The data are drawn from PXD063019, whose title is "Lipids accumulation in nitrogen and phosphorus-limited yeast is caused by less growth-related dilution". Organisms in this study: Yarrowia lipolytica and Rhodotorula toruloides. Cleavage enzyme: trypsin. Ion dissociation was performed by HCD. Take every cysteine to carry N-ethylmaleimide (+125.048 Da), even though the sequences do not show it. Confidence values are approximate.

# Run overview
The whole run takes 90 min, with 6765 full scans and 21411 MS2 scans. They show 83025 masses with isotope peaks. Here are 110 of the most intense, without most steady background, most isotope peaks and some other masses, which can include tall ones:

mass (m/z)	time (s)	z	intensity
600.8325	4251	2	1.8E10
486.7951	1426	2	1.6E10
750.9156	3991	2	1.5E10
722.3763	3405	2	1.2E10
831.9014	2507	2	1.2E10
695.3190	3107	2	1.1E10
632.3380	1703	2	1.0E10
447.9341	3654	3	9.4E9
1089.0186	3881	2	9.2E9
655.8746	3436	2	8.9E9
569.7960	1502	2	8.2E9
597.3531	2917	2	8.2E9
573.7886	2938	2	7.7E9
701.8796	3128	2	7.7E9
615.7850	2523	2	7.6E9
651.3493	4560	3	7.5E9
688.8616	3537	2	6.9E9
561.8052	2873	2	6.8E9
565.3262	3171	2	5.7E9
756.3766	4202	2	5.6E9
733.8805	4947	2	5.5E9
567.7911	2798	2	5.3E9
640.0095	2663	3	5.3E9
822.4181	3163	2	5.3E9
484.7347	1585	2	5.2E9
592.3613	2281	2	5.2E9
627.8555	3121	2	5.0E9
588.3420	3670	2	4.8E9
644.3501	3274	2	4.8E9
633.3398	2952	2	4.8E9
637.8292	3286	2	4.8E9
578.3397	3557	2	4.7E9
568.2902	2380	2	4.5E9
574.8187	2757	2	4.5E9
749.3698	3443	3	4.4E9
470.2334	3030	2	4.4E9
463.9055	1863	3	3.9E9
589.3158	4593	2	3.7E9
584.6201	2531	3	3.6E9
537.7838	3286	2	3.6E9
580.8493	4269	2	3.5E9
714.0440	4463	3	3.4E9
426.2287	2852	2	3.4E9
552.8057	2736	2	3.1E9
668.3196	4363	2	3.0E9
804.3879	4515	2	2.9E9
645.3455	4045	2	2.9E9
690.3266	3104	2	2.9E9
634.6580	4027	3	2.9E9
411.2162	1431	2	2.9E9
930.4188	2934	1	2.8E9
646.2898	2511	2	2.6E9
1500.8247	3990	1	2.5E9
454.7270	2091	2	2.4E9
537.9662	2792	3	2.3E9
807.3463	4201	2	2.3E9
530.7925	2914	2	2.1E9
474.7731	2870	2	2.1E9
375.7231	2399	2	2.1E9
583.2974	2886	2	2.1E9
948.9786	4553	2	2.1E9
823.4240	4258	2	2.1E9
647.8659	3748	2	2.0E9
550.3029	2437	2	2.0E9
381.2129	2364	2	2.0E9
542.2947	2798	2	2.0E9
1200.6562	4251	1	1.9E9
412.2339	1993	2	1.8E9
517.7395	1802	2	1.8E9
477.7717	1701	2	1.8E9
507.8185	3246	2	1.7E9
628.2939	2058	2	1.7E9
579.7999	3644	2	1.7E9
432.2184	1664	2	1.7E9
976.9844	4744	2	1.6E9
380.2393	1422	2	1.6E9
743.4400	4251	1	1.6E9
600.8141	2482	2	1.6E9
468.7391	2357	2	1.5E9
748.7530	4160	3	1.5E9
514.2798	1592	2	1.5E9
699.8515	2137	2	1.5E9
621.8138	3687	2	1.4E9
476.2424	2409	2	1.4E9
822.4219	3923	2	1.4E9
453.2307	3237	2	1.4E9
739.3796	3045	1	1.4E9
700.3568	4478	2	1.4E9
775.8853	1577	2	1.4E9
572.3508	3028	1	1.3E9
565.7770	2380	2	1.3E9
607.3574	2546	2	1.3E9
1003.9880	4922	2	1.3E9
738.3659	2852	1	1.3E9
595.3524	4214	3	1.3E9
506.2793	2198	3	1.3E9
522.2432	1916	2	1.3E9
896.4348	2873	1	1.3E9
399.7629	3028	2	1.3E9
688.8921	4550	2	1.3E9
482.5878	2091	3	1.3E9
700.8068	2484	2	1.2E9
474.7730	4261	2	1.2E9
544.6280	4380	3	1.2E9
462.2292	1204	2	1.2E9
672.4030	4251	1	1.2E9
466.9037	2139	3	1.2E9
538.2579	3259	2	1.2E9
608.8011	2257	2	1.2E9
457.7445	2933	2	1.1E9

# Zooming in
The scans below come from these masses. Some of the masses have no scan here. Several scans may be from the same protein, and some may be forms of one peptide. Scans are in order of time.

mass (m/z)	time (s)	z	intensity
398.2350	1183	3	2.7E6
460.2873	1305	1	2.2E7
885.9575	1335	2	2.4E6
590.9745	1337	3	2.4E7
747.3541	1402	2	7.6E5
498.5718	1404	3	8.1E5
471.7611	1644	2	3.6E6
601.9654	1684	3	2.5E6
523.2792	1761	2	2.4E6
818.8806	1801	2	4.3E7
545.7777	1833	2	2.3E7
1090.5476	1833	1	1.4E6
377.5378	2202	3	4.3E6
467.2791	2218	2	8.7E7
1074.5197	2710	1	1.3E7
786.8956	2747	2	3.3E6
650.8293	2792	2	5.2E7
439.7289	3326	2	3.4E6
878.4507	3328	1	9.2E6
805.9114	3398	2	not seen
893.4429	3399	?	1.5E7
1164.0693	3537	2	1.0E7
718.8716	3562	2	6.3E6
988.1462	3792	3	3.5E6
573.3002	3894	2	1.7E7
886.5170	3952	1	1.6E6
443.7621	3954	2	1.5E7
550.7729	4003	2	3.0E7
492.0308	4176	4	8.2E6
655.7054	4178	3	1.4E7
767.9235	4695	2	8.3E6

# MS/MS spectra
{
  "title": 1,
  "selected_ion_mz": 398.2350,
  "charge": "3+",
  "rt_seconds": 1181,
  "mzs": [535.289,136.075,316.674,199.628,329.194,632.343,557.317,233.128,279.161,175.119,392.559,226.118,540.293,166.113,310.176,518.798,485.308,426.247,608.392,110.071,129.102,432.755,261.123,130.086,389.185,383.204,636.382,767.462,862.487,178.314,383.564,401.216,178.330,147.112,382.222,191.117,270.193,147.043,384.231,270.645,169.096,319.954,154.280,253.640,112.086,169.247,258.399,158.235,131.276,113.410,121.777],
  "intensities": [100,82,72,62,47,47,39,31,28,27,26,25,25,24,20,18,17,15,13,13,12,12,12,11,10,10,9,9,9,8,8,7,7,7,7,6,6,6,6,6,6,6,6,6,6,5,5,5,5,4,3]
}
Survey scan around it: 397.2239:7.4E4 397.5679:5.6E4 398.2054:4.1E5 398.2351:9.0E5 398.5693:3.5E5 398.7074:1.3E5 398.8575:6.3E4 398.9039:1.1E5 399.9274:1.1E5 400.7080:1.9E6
Suggested sequence: RATPPLPERR
ID confidence: confident
Ion assignments: 175.119 -> y1; 166.113 -> y2^2+; 557.317 -> y4; 279.161 -> y4^2+; 767.462 -> y6; 384.231 -> y6^2+; 432.755 -> y7^2+; 518.798 -> y9^2+; 329.194 -> b3; 426.247 -> b4; 636.382 -> b6; 862.487 -> b8; 540.293 -> y4-17; 270.645 -> y4-17^2+; 253.640 -> b5-17^2+; 310.176 -> b6-17^2+; 608.392 -> a6; 392.559 -> parent-17^3+; 383.204 -> internal PER; 112.086 -> immonium R-17

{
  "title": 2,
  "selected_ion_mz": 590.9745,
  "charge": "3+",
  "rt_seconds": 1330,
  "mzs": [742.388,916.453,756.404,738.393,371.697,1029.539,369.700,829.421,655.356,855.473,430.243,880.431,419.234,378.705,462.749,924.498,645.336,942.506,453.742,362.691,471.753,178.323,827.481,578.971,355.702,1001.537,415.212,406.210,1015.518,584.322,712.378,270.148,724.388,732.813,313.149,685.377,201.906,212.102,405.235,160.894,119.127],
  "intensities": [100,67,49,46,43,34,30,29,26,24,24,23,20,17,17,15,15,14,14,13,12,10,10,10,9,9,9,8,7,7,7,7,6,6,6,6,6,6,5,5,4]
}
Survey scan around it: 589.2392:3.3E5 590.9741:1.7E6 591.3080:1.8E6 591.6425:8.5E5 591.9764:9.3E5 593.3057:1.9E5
Suggested sequence: RPATASATVSSPNTPASR
ID confidence: probable
Ion assignments: 430.243 -> y4; 645.336 -> y6; 742.388 -> y7; 371.697 -> y7^2+; 829.421 -> y8; 415.212 -> y8^2+; 916.453 -> y9; 1015.518 -> y10; 584.322 -> b6; 655.356 -> b7; 756.404 -> b8; 378.705 -> b8^2+; 855.473 -> b9; 942.506 -> b10; 471.753 -> b10^2+; 1029.539 -> b11; 362.691 -> y7-18^2+; 406.210 -> y8-18^2+; 738.393 -> b8-18; 369.700 -> b8-18^2+; 419.234 -> b9-18^2+; 924.498 -> b10-18; 462.749 -> b10-18^2+; 827.481 -> a9; 1001.537 -> a11; 212.102 -> internal PN; 270.148 -> internal PAT

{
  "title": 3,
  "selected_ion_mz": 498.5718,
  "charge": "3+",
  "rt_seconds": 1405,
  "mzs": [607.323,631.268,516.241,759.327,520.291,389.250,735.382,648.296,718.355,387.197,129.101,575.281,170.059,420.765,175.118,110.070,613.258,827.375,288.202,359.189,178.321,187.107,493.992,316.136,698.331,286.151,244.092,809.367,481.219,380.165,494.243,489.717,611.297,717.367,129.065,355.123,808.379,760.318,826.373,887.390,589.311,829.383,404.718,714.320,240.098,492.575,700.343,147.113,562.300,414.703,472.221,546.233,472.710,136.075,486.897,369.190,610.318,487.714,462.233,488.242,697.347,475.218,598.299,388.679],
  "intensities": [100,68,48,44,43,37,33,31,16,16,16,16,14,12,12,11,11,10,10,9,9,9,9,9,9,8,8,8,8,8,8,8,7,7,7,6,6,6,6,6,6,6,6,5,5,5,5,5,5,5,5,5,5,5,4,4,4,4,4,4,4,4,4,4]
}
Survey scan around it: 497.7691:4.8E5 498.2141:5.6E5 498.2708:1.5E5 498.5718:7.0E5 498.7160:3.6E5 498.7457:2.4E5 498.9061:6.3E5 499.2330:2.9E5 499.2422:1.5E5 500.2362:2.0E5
Suggested sequence: RETEDQQSMTLR
ID confidence: confident
Ion assignments: 175.118 -> y1; 288.202 -> y2; 389.250 -> y3; 520.291 -> y4; 607.323 -> y5; 735.382 -> y6; 286.151 -> b2; 387.197 -> b3; 516.241 -> b4; 631.268 -> b5; 316.136 -> b5^2+; 759.327 -> b6; 380.165 -> b6^2+; 887.390 -> b7; 487.714 -> b8^2+; 589.311 -> y5-18; 717.367 -> y6-18; 718.355 -> y6-17; 359.189 -> y6-18^2+; 481.219 -> y8-17^2+; 369.190 -> b3-18; 613.258 -> b5-18; 244.092 -> internal DQ

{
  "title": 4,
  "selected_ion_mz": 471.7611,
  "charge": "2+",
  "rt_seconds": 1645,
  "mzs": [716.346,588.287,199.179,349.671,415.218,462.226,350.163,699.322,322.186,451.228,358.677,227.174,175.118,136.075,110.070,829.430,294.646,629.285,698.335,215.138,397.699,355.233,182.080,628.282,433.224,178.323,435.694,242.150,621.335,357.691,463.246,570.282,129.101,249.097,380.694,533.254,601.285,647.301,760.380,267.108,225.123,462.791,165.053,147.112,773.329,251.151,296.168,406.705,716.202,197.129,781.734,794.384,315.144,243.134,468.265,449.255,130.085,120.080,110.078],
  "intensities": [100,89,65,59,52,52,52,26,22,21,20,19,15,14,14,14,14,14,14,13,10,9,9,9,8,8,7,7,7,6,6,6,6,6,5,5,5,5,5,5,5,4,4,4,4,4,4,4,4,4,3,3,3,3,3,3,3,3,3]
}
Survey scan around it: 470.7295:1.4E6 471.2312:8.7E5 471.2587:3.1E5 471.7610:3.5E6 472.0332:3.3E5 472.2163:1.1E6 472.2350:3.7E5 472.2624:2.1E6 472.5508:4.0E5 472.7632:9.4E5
Suggested sequence: LLQHEFR
ID confidence: likely
Other contenders: ILQHEFR [unlikely]
These differ only by I and L, which have the same mass.
Ion assignments, assuming the first: 175.118 -> y1; 322.186 -> y2; 451.228 -> y3; 588.287 -> y4; 294.646 -> y4^2+; 716.346 -> y5; 358.677 -> y5^2+; 829.430 -> y6; 415.218 -> y6^2+; 227.174 -> b2; 355.233 -> b3; 621.335 -> b5; 570.282 -> y4-18; 698.335 -> y5-18; 699.322 -> y5-17; 349.671 -> y5-18^2+; 350.163 -> y5-17^2+; 406.705 -> y6-17^2+; 199.179 -> a2; 463.246 -> parent-17^2+; 242.150 -> internal LQ; 249.097 -> internal HE-18; 267.108 -> internal HE; 110.070 -> immonium H; 120.080 -> immonium F

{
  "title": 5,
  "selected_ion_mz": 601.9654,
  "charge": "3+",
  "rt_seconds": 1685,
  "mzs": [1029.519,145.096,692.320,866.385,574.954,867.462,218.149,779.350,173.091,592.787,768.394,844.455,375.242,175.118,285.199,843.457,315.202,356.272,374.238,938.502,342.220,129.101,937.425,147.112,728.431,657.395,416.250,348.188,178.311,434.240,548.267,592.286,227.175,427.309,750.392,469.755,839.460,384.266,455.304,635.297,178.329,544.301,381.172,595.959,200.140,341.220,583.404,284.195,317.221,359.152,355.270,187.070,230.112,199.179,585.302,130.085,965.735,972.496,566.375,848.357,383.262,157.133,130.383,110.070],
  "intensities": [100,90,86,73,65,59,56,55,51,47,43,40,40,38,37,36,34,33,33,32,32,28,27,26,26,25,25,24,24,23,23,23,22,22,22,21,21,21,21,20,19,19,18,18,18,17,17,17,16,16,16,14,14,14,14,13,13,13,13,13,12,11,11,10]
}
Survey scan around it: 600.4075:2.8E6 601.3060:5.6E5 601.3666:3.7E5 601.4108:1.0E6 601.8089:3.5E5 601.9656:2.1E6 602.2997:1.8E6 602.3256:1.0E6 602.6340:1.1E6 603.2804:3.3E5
Suggested sequence: GADARPLSVASSGSAEGGSK
ID confidence: probable
Ion assignments: 147.112 -> y1; 348.188 -> y4; 548.267 -> y6; 635.297 -> y7; 692.320 -> y8; 779.350 -> y9; 866.385 -> y10; 937.425 -> y11; 768.394 -> b8; 867.462 -> b9; 434.240 -> b9^2+; 938.502 -> b10; 469.755 -> b10^2+; 585.302 -> b13^2+; 129.101 -> y1-18; 130.085 -> y1-17; 230.112 -> y5-18^2+; 381.172 -> y9-18^2+; 750.392 -> b8-18; 595.959 -> parent-18^3+

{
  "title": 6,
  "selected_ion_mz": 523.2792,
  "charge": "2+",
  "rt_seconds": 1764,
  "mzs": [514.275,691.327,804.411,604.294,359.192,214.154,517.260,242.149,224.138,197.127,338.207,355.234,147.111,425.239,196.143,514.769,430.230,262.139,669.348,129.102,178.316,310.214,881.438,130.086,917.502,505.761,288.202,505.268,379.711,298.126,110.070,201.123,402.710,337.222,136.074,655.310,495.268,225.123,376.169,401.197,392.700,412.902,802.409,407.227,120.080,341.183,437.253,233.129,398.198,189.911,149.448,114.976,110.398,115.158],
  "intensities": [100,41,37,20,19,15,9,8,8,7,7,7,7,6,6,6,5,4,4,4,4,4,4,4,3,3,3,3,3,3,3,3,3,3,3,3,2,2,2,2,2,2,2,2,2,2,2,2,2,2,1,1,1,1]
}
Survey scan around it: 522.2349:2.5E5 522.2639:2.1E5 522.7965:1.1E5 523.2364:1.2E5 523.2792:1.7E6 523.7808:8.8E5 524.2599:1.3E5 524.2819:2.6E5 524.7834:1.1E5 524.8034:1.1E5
Suggested sequence: QLLSSSAPDK
ID confidence: confident
Ion assignments: 147.111 -> y1; 262.139 -> y2; 359.192 -> y3; 430.230 -> y4; 517.260 -> y5; 604.294 -> y6; 691.327 -> y7; 804.411 -> y8; 402.710 -> y8^2+; 917.502 -> y9; 242.149 -> b2; 355.234 -> b3; 129.102 -> y1-18; 130.086 -> y1-17; 341.183 -> y3-18; 224.138 -> b2-18; 225.123 -> b2-17; 337.222 -> b3-18; 338.207 -> b3-17; 425.239 -> b4-17; 669.348 -> b7-18; 881.438 -> b9-18; 214.154 -> a2; 514.275 -> parent-18^2+; 514.769 -> parent-17^2+; 201.123 -> internal LS

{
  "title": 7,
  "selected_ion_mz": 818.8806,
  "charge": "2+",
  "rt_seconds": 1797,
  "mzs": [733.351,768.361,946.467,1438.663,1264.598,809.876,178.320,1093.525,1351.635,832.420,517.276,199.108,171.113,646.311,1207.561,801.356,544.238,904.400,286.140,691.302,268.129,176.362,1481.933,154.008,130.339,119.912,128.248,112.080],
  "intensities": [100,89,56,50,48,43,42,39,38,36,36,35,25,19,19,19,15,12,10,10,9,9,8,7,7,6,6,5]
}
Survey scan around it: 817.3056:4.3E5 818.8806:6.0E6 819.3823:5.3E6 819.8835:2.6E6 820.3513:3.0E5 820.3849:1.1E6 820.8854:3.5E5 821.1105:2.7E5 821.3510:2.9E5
Suggested sequence: TPSSGNFNVSEGGGQAK
ID confidence: confident
Ion assignments: 517.276 -> y6; 646.311 -> y7; 733.351 -> y8; 832.420 -> y9; 946.467 -> y10; 1093.525 -> y11; 1207.561 -> y12; 1264.598 -> y13; 1351.635 -> y14; 1438.663 -> y15; 768.361 -> y16^2+; 199.108 -> b2; 286.140 -> b3; 544.238 -> b6; 691.302 -> b7; 904.400 -> b9; 268.129 -> b3-18; 171.113 -> a2; 809.876 -> parent-18^2+

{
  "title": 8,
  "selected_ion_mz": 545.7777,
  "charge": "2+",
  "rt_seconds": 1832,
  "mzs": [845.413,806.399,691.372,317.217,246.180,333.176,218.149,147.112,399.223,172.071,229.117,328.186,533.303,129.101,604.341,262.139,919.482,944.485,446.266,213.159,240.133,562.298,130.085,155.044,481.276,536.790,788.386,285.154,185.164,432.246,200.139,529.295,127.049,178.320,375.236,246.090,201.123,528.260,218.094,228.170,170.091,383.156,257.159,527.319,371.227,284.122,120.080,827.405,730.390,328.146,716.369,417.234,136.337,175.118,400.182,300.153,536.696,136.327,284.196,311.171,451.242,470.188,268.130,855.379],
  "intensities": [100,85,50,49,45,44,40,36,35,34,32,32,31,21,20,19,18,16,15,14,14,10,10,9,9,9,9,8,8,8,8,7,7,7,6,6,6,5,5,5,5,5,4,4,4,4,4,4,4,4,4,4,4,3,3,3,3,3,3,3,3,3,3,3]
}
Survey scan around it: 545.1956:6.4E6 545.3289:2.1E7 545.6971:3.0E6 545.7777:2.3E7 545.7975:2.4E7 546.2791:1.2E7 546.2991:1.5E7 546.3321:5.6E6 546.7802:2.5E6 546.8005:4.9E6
Suggested sequence: GNIDSASASLR
ID confidence: confident
Ion assignments: 175.118 -> y1; 375.236 -> y3; 446.266 -> y4; 533.303 -> y5; 604.341 -> y6; 691.372 -> y7; 806.399 -> y8; 919.482 -> y9; 172.071 -> b2; 285.154 -> b3; 400.182 -> b4; 788.386 -> y8-18; 451.242 -> y9-18^2+; 155.044 -> b2-17; 268.130 -> b3-17; 383.156 -> b4-17; 470.188 -> b5-17; 257.159 -> a3

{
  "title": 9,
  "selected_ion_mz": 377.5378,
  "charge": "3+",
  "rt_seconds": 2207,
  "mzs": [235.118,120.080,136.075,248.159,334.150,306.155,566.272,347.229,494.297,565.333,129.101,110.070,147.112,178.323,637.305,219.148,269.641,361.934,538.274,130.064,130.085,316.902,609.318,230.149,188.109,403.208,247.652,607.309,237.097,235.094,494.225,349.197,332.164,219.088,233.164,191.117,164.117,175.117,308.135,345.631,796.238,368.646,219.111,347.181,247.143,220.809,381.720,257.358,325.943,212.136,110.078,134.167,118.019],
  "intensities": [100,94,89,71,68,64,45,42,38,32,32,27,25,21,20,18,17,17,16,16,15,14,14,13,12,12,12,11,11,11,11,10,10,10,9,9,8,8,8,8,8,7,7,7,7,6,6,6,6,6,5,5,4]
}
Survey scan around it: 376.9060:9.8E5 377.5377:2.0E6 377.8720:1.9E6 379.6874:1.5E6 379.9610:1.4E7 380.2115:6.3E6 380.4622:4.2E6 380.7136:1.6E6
Suggested sequence: unassigned

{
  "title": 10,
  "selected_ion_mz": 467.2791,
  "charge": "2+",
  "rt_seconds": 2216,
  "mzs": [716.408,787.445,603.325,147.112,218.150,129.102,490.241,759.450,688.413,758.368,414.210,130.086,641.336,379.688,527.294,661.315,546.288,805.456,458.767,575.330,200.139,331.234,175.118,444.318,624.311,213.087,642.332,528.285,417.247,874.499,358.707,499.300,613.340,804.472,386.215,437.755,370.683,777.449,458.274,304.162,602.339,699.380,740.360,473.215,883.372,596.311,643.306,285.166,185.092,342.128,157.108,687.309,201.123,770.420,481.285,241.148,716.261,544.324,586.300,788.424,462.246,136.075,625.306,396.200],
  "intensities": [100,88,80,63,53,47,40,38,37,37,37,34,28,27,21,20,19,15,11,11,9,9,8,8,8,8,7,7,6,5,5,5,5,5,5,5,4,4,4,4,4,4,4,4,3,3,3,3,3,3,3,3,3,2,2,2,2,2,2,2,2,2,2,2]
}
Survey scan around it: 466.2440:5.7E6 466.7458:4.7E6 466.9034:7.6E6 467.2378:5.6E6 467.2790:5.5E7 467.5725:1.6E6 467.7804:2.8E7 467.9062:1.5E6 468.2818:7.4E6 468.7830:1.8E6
Suggested sequence: RFGEILAK
ID confidence: confident
Ion assignments: 147.112 -> y1; 218.150 -> y2; 331.234 -> y3; 444.318 -> y4; 777.449 -> y7; 490.241 -> b4; 603.325 -> b5; 716.408 -> b6; 358.707 -> b6^2+; 787.445 -> b7; 129.102 -> y1-18; 130.086 -> y1-17; 200.139 -> y2-18; 201.123 -> y2-17; 473.215 -> b4-17; 586.300 -> b5-17; 699.380 -> b6-17; 770.420 -> b7-17; 462.246 -> a4; 575.330 -> a5; 688.413 -> a6; 759.450 -> a7; 458.274 -> parent-18^2+; 458.767 -> parent-17^2+
Probably co-isolated: RAGELNPDELER (3+, m/z 466.90): 175.118 -> y1; 285.166 -> b3; 304.162 -> y2; 414.210 -> b4; 417.247 -> y3; 527.294 -> b5; 546.288 -> y4; 641.336 -> b6; 661.315 -> y5; 758.368 -> y6

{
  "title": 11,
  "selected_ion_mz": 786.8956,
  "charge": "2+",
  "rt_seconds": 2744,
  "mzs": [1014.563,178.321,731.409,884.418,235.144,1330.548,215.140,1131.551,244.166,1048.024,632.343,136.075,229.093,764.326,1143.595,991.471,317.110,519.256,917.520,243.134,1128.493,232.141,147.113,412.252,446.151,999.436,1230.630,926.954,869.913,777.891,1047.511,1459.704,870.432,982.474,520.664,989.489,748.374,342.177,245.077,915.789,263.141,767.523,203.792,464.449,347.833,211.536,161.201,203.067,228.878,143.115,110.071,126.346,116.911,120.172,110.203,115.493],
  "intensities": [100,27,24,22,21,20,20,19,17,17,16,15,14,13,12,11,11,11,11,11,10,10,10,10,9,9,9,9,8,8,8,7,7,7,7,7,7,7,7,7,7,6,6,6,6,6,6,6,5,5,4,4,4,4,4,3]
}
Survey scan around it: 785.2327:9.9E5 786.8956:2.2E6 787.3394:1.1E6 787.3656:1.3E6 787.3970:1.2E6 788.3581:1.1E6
Suggested sequence: ISGGDEPSVVISGEAR
ID confidence: probable
Ion assignments: 519.256 -> y5; 632.343 -> y6; 731.409 -> y7; 917.520 -> y9; 1014.563 -> y10; 1143.595 -> y11; 1459.704 -> y15; 777.891 -> parent-18^2+; 317.110 -> internal SGGD

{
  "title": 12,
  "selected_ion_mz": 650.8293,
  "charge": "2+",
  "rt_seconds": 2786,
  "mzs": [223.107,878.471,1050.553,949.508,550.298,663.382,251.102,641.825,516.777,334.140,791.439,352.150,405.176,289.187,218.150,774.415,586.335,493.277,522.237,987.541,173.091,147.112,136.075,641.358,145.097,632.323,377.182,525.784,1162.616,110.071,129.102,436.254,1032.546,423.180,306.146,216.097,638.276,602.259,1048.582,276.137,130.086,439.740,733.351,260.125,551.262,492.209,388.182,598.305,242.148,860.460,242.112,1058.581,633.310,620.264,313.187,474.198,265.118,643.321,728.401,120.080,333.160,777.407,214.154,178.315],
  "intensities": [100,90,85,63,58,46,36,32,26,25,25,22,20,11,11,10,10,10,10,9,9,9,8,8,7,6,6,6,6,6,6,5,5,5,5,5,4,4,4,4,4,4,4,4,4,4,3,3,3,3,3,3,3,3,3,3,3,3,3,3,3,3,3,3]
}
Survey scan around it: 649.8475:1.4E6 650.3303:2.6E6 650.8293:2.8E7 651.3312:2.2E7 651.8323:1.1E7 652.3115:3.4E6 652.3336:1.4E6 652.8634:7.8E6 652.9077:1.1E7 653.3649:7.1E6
Suggested sequence: SYTASQLGGFAAK
ID confidence: confident
Ion assignments: 147.112 -> y1; 218.150 -> y2; 289.187 -> y3; 436.254 -> y4; 493.277 -> y5; 550.298 -> y6; 663.382 -> y7; 791.439 -> y8; 878.471 -> y9; 439.740 -> y9^2+; 949.508 -> y10; 1050.553 -> y11; 525.784 -> y11^2+; 251.102 -> b2; 352.150 -> b3; 638.276 -> b6; 129.102 -> y1-18; 130.086 -> y1-17; 774.415 -> y8-17; 860.460 -> y9-18; 1032.546 -> y11-18; 516.777 -> y11-18^2+; 598.305 -> y12-18^2+; 334.140 -> b3-18; 405.176 -> b4-18; 492.209 -> b5-18; 620.264 -> b6-18; 733.351 -> b7-18; 223.107 -> a2; 641.825 -> parent-18^2+; 145.097 -> internal TA-28; 173.091 -> internal TA; 214.154 -> internal QL-28; 216.097 -> internal SQ; 242.112 -> internal TAS-18; 242.148 -> internal QL; 260.125 -> internal TAS; 265.118 -> internal YT; 388.182 -> internal TASQ; 120.080 -> immonium F; 136.075 -> immonium Y

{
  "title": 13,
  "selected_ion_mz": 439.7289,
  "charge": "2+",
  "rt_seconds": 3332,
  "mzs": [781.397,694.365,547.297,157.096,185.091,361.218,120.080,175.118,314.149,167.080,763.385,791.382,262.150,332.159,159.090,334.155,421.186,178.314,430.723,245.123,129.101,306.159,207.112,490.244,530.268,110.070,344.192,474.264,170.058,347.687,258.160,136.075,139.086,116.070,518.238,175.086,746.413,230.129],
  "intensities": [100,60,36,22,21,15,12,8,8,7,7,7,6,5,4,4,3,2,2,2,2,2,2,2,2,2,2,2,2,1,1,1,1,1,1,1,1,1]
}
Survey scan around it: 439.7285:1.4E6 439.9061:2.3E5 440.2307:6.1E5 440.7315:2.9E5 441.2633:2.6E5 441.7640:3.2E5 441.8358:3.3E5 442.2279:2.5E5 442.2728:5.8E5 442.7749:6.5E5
Suggested sequence: PSFWVSR
ID confidence: confident
Ion assignments: 175.118 -> y1; 262.150 -> y2; 361.218 -> y3; 547.297 -> y4; 694.365 -> y5; 347.687 -> y5^2+; 781.397 -> y6; 185.091 -> b2; 332.159 -> b3; 518.238 -> b4; 245.123 -> y2-17; 344.192 -> y3-17; 530.268 -> y4-17; 763.385 -> y6-18; 167.080 -> b2-18; 314.149 -> b3-18; 157.096 -> a2; 490.244 -> a4; 430.723 -> parent-18^2+; 306.159 -> internal FW-28; 334.155 -> internal FW; 421.186 -> internal SFW; 120.080 -> immonium F; 159.090 -> immonium W

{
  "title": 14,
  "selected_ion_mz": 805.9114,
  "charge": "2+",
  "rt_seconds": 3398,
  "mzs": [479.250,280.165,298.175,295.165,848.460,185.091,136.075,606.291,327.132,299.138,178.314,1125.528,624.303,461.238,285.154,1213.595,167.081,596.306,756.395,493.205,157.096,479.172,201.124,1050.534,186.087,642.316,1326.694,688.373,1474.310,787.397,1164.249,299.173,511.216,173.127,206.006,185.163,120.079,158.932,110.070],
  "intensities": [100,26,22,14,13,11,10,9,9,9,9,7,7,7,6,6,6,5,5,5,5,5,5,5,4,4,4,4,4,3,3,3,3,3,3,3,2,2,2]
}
Suggested sequence: GQVLYSDPSAAYLAR
ID confidence: likely
Ion assignments: 848.460 -> y8; 1050.534 -> y10; 1213.595 -> y11; 1326.694 -> y12; 186.087 -> b2; 285.154 -> b3; 136.075 -> immonium Y

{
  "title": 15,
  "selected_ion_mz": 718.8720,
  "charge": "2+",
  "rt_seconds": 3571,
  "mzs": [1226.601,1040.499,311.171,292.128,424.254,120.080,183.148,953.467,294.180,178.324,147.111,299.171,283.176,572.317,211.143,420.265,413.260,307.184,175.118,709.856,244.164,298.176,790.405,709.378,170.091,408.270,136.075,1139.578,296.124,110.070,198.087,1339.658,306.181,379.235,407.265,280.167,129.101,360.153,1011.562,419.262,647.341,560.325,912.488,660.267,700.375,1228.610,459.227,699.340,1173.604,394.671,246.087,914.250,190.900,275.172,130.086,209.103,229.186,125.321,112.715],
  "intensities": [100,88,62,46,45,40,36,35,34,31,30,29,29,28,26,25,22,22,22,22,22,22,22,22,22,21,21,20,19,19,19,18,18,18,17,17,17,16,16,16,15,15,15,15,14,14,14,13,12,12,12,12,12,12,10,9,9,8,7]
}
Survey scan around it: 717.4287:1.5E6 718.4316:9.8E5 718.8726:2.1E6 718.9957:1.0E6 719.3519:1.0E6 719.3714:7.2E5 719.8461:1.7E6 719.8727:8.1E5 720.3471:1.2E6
Suggested sequence: no confident match

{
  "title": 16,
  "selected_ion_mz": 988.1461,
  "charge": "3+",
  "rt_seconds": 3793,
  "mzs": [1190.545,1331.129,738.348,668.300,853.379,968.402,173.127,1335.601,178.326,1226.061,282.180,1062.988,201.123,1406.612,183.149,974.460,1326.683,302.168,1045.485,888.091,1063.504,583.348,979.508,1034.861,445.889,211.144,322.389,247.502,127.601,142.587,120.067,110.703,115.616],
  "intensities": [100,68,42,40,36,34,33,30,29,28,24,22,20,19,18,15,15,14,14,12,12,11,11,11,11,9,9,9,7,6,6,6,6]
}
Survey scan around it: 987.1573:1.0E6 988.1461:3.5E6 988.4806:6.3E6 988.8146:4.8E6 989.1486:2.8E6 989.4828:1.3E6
Suggested sequence: SITPLAPSAPHLNAADAPNGVDDGFGGSSAR
ID confidence: probable
Ion assignments: 738.348 -> y8; 853.379 -> y9; 968.402 -> y10; 1335.601 -> y14; 668.300 -> y14^2+; 1406.612 -> y15; 1062.988 -> y22^2+; 1190.545 -> y25^2+; 1226.061 -> y26^2+; 1331.129 -> y28^2+; 201.123 -> b2; 302.168 -> b3; 583.348 -> b6; 173.127 -> a2; 183.149 -> internal PL-28; 211.144 -> internal PL; 282.180 -> internal PLA

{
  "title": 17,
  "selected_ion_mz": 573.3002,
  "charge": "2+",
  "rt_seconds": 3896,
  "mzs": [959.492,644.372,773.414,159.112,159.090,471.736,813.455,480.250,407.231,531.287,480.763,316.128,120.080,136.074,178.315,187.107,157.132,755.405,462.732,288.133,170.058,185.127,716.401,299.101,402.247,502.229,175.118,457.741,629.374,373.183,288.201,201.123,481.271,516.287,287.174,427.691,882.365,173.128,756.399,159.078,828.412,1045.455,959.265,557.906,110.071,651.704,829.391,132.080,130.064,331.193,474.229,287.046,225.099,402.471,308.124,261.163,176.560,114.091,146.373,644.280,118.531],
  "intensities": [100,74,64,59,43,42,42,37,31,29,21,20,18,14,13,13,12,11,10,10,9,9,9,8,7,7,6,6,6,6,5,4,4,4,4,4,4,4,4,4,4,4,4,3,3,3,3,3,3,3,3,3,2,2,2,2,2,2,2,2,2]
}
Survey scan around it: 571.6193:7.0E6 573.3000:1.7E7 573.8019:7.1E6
Suggested sequence: SVWELENLR
ID confidence: confident
Ion assignments: 175.118 -> y1; 288.201 -> y2; 402.247 -> y3; 531.287 -> y4; 644.372 -> y5; 773.414 -> y6; 959.492 -> y7; 480.250 -> y7^2+; 187.107 -> b2; 373.183 -> b3; 502.229 -> b4; 755.405 -> y6-18; 471.736 -> y7-17^2+; 159.112 -> a2; 288.133 -> internal WE-28; 316.128 -> internal WE; 159.090 -> immonium W

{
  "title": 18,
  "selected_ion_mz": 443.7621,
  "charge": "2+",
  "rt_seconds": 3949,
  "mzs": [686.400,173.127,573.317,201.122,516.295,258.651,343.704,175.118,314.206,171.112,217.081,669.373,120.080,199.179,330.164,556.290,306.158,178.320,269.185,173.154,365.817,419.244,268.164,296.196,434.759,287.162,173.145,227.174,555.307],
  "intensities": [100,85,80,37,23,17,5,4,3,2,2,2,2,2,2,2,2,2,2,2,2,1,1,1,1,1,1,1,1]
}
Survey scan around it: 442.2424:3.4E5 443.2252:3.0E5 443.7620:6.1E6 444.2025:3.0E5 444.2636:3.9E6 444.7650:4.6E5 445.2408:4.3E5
Suggested sequence: SLLGPLMR
ID confidence: confident
Ion assignments: 175.118 -> y1; 306.158 -> y2; 419.244 -> y3; 516.295 -> y4; 258.651 -> y4^2+; 573.317 -> y5; 287.162 -> y5^2+; 686.400 -> y6; 343.704 -> y6^2+; 201.122 -> b2; 314.206 -> b3; 556.290 -> y5-17; 669.373 -> y6-17; 296.196 -> b3-18; 173.127 -> a2; 434.759 -> parent-18^2+; 171.112 -> internal LG; 199.179 -> internal LL-28; 227.174 -> internal LL; 268.164 -> internal LGP

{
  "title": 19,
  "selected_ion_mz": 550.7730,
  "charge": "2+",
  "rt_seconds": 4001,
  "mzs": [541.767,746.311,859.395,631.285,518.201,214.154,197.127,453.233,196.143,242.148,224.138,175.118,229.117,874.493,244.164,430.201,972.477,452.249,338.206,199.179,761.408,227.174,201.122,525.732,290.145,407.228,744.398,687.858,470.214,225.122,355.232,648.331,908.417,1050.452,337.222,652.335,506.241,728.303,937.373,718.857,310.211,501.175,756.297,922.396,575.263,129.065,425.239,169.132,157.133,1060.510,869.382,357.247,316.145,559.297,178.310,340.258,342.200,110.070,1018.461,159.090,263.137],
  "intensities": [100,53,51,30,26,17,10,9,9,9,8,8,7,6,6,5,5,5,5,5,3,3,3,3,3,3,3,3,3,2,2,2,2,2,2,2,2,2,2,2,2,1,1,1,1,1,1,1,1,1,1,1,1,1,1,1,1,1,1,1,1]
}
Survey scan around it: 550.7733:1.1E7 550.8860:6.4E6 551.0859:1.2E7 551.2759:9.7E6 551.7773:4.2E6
Suggested sequence: QLLDICDR
ID confidence: confident
Ion assignments: 175.118 -> y1; 290.145 -> y2; 518.201 -> y3; 631.285 -> y4; 316.145 -> y4^2+; 746.311 -> y5; 859.395 -> y6; 430.201 -> y6^2+; 972.477 -> y7; 242.148 -> b2; 355.232 -> b3; 501.175 -> y3-17; 728.303 -> y5-18; 224.138 -> b2-18; 225.122 -> b2-17; 337.222 -> b3-18; 338.206 -> b3-17; 452.249 -> b4-18; 453.233 -> b4-17; 908.417 -> b7-18; 214.154 -> a2; 541.767 -> parent-18^2+; 199.179 -> internal LL-28; 201.122 -> internal LD-28; 227.174 -> internal LL; 229.117 -> internal LD; 342.200 -> internal LLD

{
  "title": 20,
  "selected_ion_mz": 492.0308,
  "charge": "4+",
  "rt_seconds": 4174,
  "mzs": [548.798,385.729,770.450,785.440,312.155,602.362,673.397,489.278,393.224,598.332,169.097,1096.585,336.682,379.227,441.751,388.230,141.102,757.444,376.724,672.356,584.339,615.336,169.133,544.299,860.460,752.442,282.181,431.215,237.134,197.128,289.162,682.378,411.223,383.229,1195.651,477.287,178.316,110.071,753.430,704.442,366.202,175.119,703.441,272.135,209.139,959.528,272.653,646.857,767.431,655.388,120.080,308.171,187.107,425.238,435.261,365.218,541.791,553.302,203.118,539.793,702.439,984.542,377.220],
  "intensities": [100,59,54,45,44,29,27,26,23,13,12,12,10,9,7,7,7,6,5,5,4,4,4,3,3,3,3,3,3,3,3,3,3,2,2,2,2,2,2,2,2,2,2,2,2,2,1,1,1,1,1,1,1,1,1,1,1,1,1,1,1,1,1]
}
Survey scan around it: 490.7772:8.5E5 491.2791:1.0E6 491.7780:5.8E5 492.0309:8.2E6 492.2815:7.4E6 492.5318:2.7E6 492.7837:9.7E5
Suggested sequence: HVGHLAGLPVDVPALTVNR
ID confidence: confident
Ion assignments: 175.119 -> y1; 289.162 -> y2; 388.230 -> y3; 489.278 -> y4; 602.362 -> y5; 673.397 -> y6; 770.450 -> y7; 385.729 -> y7^2+; 435.261 -> y8^2+; 984.542 -> y9; 237.134 -> b2; 431.215 -> b4; 544.299 -> b5; 272.653 -> b5^2+; 615.336 -> b6; 308.171 -> b6^2+; 672.356 -> b7; 336.682 -> b7^2+; 785.440 -> b8; 393.224 -> b8^2+; 441.751 -> b9^2+; 1096.585 -> b11; 548.798 -> b11^2+; 366.202 -> b11^3+; 1195.651 -> b12; 598.332 -> b12^2+; 646.857 -> b13^2+; 682.378 -> b14^2+; 272.135 -> y2-17; 655.388 -> y6-18; 752.442 -> y7-18; 753.430 -> y7-17; 376.724 -> y7-18^2+; 377.220 -> y7-17^2+; 767.431 -> b8-18; 539.793 -> b11-18^2+; 209.139 -> a2; 757.444 -> a8; 141.102 -> internal PA-28; 169.097 -> internal PA; 169.133 -> internal PV-28; 197.128 -> internal PV; 282.181 -> internal PAL; 312.155 -> internal PVD; 383.229 -> internal PALT; 411.223 -> internal PVDV; 425.238 -> internal LPVD; 110.071 -> immonium H

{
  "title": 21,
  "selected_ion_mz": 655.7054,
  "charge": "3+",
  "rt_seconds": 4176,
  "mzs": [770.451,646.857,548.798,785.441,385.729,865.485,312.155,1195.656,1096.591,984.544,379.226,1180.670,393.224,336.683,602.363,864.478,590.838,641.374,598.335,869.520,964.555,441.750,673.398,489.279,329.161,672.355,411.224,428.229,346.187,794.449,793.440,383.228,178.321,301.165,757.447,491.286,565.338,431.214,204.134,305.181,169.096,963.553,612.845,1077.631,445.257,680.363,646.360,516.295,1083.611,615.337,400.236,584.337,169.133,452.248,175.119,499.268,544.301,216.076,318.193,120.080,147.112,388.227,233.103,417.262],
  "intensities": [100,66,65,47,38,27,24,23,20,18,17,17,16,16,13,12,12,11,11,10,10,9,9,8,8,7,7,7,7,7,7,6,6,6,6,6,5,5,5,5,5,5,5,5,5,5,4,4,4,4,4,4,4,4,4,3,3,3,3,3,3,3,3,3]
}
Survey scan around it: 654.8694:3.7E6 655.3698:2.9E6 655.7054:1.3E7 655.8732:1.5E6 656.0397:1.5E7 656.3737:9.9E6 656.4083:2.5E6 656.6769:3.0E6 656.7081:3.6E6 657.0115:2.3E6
The same neutral mass as scan 20, in a different charge state and at about the same time. The peaks in common include that scan's y1, y3, y4, y5, y6, y7, y7^2+ and y9.
Suggested sequence: HVGHLAGLPVDVPALTVNR
ID confidence: confident
Ion assignments: 175.119 -> y1; 388.227 -> y3; 489.279 -> y4; 602.363 -> y5; 673.398 -> y6; 770.451 -> y7; 385.729 -> y7^2+; 869.520 -> y8; 984.544 -> y9; 1083.611 -> y10; 1180.670 -> y11; 590.838 -> y11^2+; 431.214 -> b4; 544.301 -> b5; 615.337 -> b6; 672.355 -> b7; 336.683 -> b7^2+; 785.441 -> b8; 393.224 -> b8^2+; 441.750 -> b9^2+; 491.286 -> b10^2+; 1096.591 -> b11; 548.798 -> b11^2+; 1195.656 -> b12; 598.335 -> b12^2+; 646.857 -> b13^2+; 864.478 -> b9-18; 963.553 -> b10-18; 757.447 -> a8; 169.096 -> internal PA; 312.155 -> internal PVD; 383.228 -> internal PALT; 411.224 -> internal PVDV

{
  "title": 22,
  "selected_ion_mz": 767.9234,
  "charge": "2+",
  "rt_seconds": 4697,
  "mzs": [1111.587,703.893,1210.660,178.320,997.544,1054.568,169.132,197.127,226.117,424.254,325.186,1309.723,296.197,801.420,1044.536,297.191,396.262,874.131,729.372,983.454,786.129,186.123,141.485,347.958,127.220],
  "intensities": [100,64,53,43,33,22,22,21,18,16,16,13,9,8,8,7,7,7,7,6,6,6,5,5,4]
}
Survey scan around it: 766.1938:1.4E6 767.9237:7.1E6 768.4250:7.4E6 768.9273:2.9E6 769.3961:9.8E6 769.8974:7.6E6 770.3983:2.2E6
Suggested sequence: GAPVVGGPVAIICTR
ID confidence: confident
Ion assignments: 801.420 -> y6; 997.544 -> y8; 1054.568 -> y9; 1111.587 -> y10; 1210.660 -> y11; 1309.723 -> y12; 703.893 -> y13^2+; 226.117 -> b3; 325.186 -> b4; 424.254 -> b5; 297.191 -> a4; 169.132 -> internal PV-28; 197.127 -> internal PV; 296.197 -> internal PVV

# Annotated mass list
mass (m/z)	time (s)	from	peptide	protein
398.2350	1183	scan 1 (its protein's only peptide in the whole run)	RATPPLPERR	BY PROTMAP: gi|472582500|gb|EMS20186.1| BAR adaptor protein [Rhodosporidium toruloides NP11] gi|647402372|emb|CDR48626.1| RHTO0S19e01024g1_1 [Rhodosporidium toruloides] (A0A0K3CND9) (rests on one peptide)
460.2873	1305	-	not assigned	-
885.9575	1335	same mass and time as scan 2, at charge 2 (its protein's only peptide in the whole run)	RPATASATVSSPNTPASR	ubiquitinyl hydrolase 1 (A0A0K3C7C3) (rests on one peptide)
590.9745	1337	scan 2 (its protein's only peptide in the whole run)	RPATASATVSSPNTPASR	ubiquitinyl hydrolase 1 (A0A0K3C7C3) (rests on one peptide)
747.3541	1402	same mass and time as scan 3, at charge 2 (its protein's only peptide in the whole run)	RETEDQQSMTLR	RHTO0S03e04390g1_1 (A0A061AKR2) (rests on one peptide)
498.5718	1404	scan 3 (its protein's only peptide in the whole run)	RETEDQQSMTLR	RHTO0S03e04390g1_1 (A0A061AKR2) (rests on one peptide)
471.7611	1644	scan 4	LLQHEFR (I or L uncertain)	FGENESH: predicted gene_12.182 protein (A0A0K3CSJ5)
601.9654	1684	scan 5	GADARPLSVASSGSAEGGSK	Endoplasmic reticulum junction formation protein lunapark (A0A0K3C8D3)
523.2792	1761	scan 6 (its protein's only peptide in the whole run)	QLLSSSAPDK	RHTO0S05e03752g1_1 (A0A061ATH2) (rests on one peptide)
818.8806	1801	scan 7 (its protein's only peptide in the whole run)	TPSSGNFNVSEGGGQAK	BY PROTMAP: gi|472588711|gb|EMS26183.1| zinc finger, RING-type protein [Rhodosporidium toruloides NP11] gi|647396501|emb|CDR38769.1| RHTO0S03e13036g1_1 [Rhodosporidium toruloides] (A0A0K3CNW0) (rests on one peptide)
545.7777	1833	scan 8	GNIDSASASLR	RING-type E3 ubiquitin transferase (A0A0K3CQK8)
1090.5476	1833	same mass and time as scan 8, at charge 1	GNIDSASASLR	RING-type E3 ubiquitin transferase (A0A0K3CQK8)
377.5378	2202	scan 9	not assigned	-
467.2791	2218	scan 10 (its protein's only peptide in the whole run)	RFGEILAK	Condensin complex subunit 1 (A0A0K3CST1) (rests on one peptide)
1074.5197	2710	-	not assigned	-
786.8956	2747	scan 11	ISGGDEPSVVISGEAR	FGENESH: predicted gene_12.182 protein (A0A0K3CSJ5)
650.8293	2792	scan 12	SYTASQLGGFAAK	Thiolase, N-terminal domain-domain containing protein (A0A2T0AIH1)
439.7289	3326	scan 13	PSFWVSR	Actin-related protein 2 (A0A0K3CMH8)
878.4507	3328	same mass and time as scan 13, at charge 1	PSFWVSR	Actin-related protein 2 (A0A0K3CMH8)
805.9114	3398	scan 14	GQVLYSDPSAAYLAR (uncertain)	Thiolase, N-terminal domain-domain containing protein (A0A2T0AIH1), if the peptide is right
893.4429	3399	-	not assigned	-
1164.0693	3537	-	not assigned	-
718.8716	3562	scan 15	not assigned	-
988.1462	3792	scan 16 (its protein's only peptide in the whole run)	SITPLAPSAPHLNAADAPNGVDDGFGGSSAR	BY PROTMAP: gi|472588557|gb|EMS26029.1| zinc finger, C2H2-type domain containing protein [Rhodosporidium toruloides NP11] gi|647396346|emb|CDR38444.1| RHTO0S03e09582g1_1 [Rhodosporidium toruloides] (A0A0K3C7Z4) (rests on one peptide)
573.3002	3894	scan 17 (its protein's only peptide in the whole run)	SVWELENLR	Salivary gland secretion 1 (A0A2S9ZXW8) (rests on one peptide)
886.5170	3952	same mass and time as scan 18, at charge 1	SLLGPLMR	RING-type E3 ubiquitin transferase (A0A0K3CQK8)
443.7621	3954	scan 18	SLLGPLMR	RING-type E3 ubiquitin transferase (A0A0K3CQK8)
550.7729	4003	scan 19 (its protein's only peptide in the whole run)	QLLDICDR	Orotidine 5'-phosphate decarboxylase (A0A0K3C9F3) (rests on one peptide)
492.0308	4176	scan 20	HVGHLAGLPVDVPALTVNR	Thiolase, N-terminal domain-domain containing protein (A0A2T0AIH1)
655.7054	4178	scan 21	HVGHLAGLPVDVPALTVNR	Thiolase, N-terminal domain-domain containing protein (A0A2T0AIH1)
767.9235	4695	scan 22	GAPVVGGPVAIICTR	Endoplasmic reticulum junction formation protein lunapark (A0A0K3C8D3)

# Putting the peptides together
- Scans 4 and 11: 2 peptides of FGENESH: predicted gene_12.182 protein (FGENESH: predicted gene_12.182, A0A0K3CSJ5). These scans cover residues 711-726 and 947-953 of its 1091 residues.
- Scans 5 and 22: 2 peptides of Endoplasmic reticulum junction formation protein lunapark (FGENESH: predicted gene_2.153, A0A0K3C8D3). These scans cover residues 80-94 and 337-356 of its 418 residues.
- Scans 8 and 18: 2 peptides of RING-type E3 ubiquitin transferase (FGENESH: predicted gene_14.171, A0A0K3CQK8). These scans cover residues 377-384 and 409-419 of its 1112 residues.
- Scans 12, 20 and 21: 2 peptides of Thiolase, N-terminal domain-domain containing protein (AAT19DRAFT_8885, A0A2T0AIH1). These scans cover residues 23-35 and 68-86 of its 397 residues. Scan 14 may belong here too.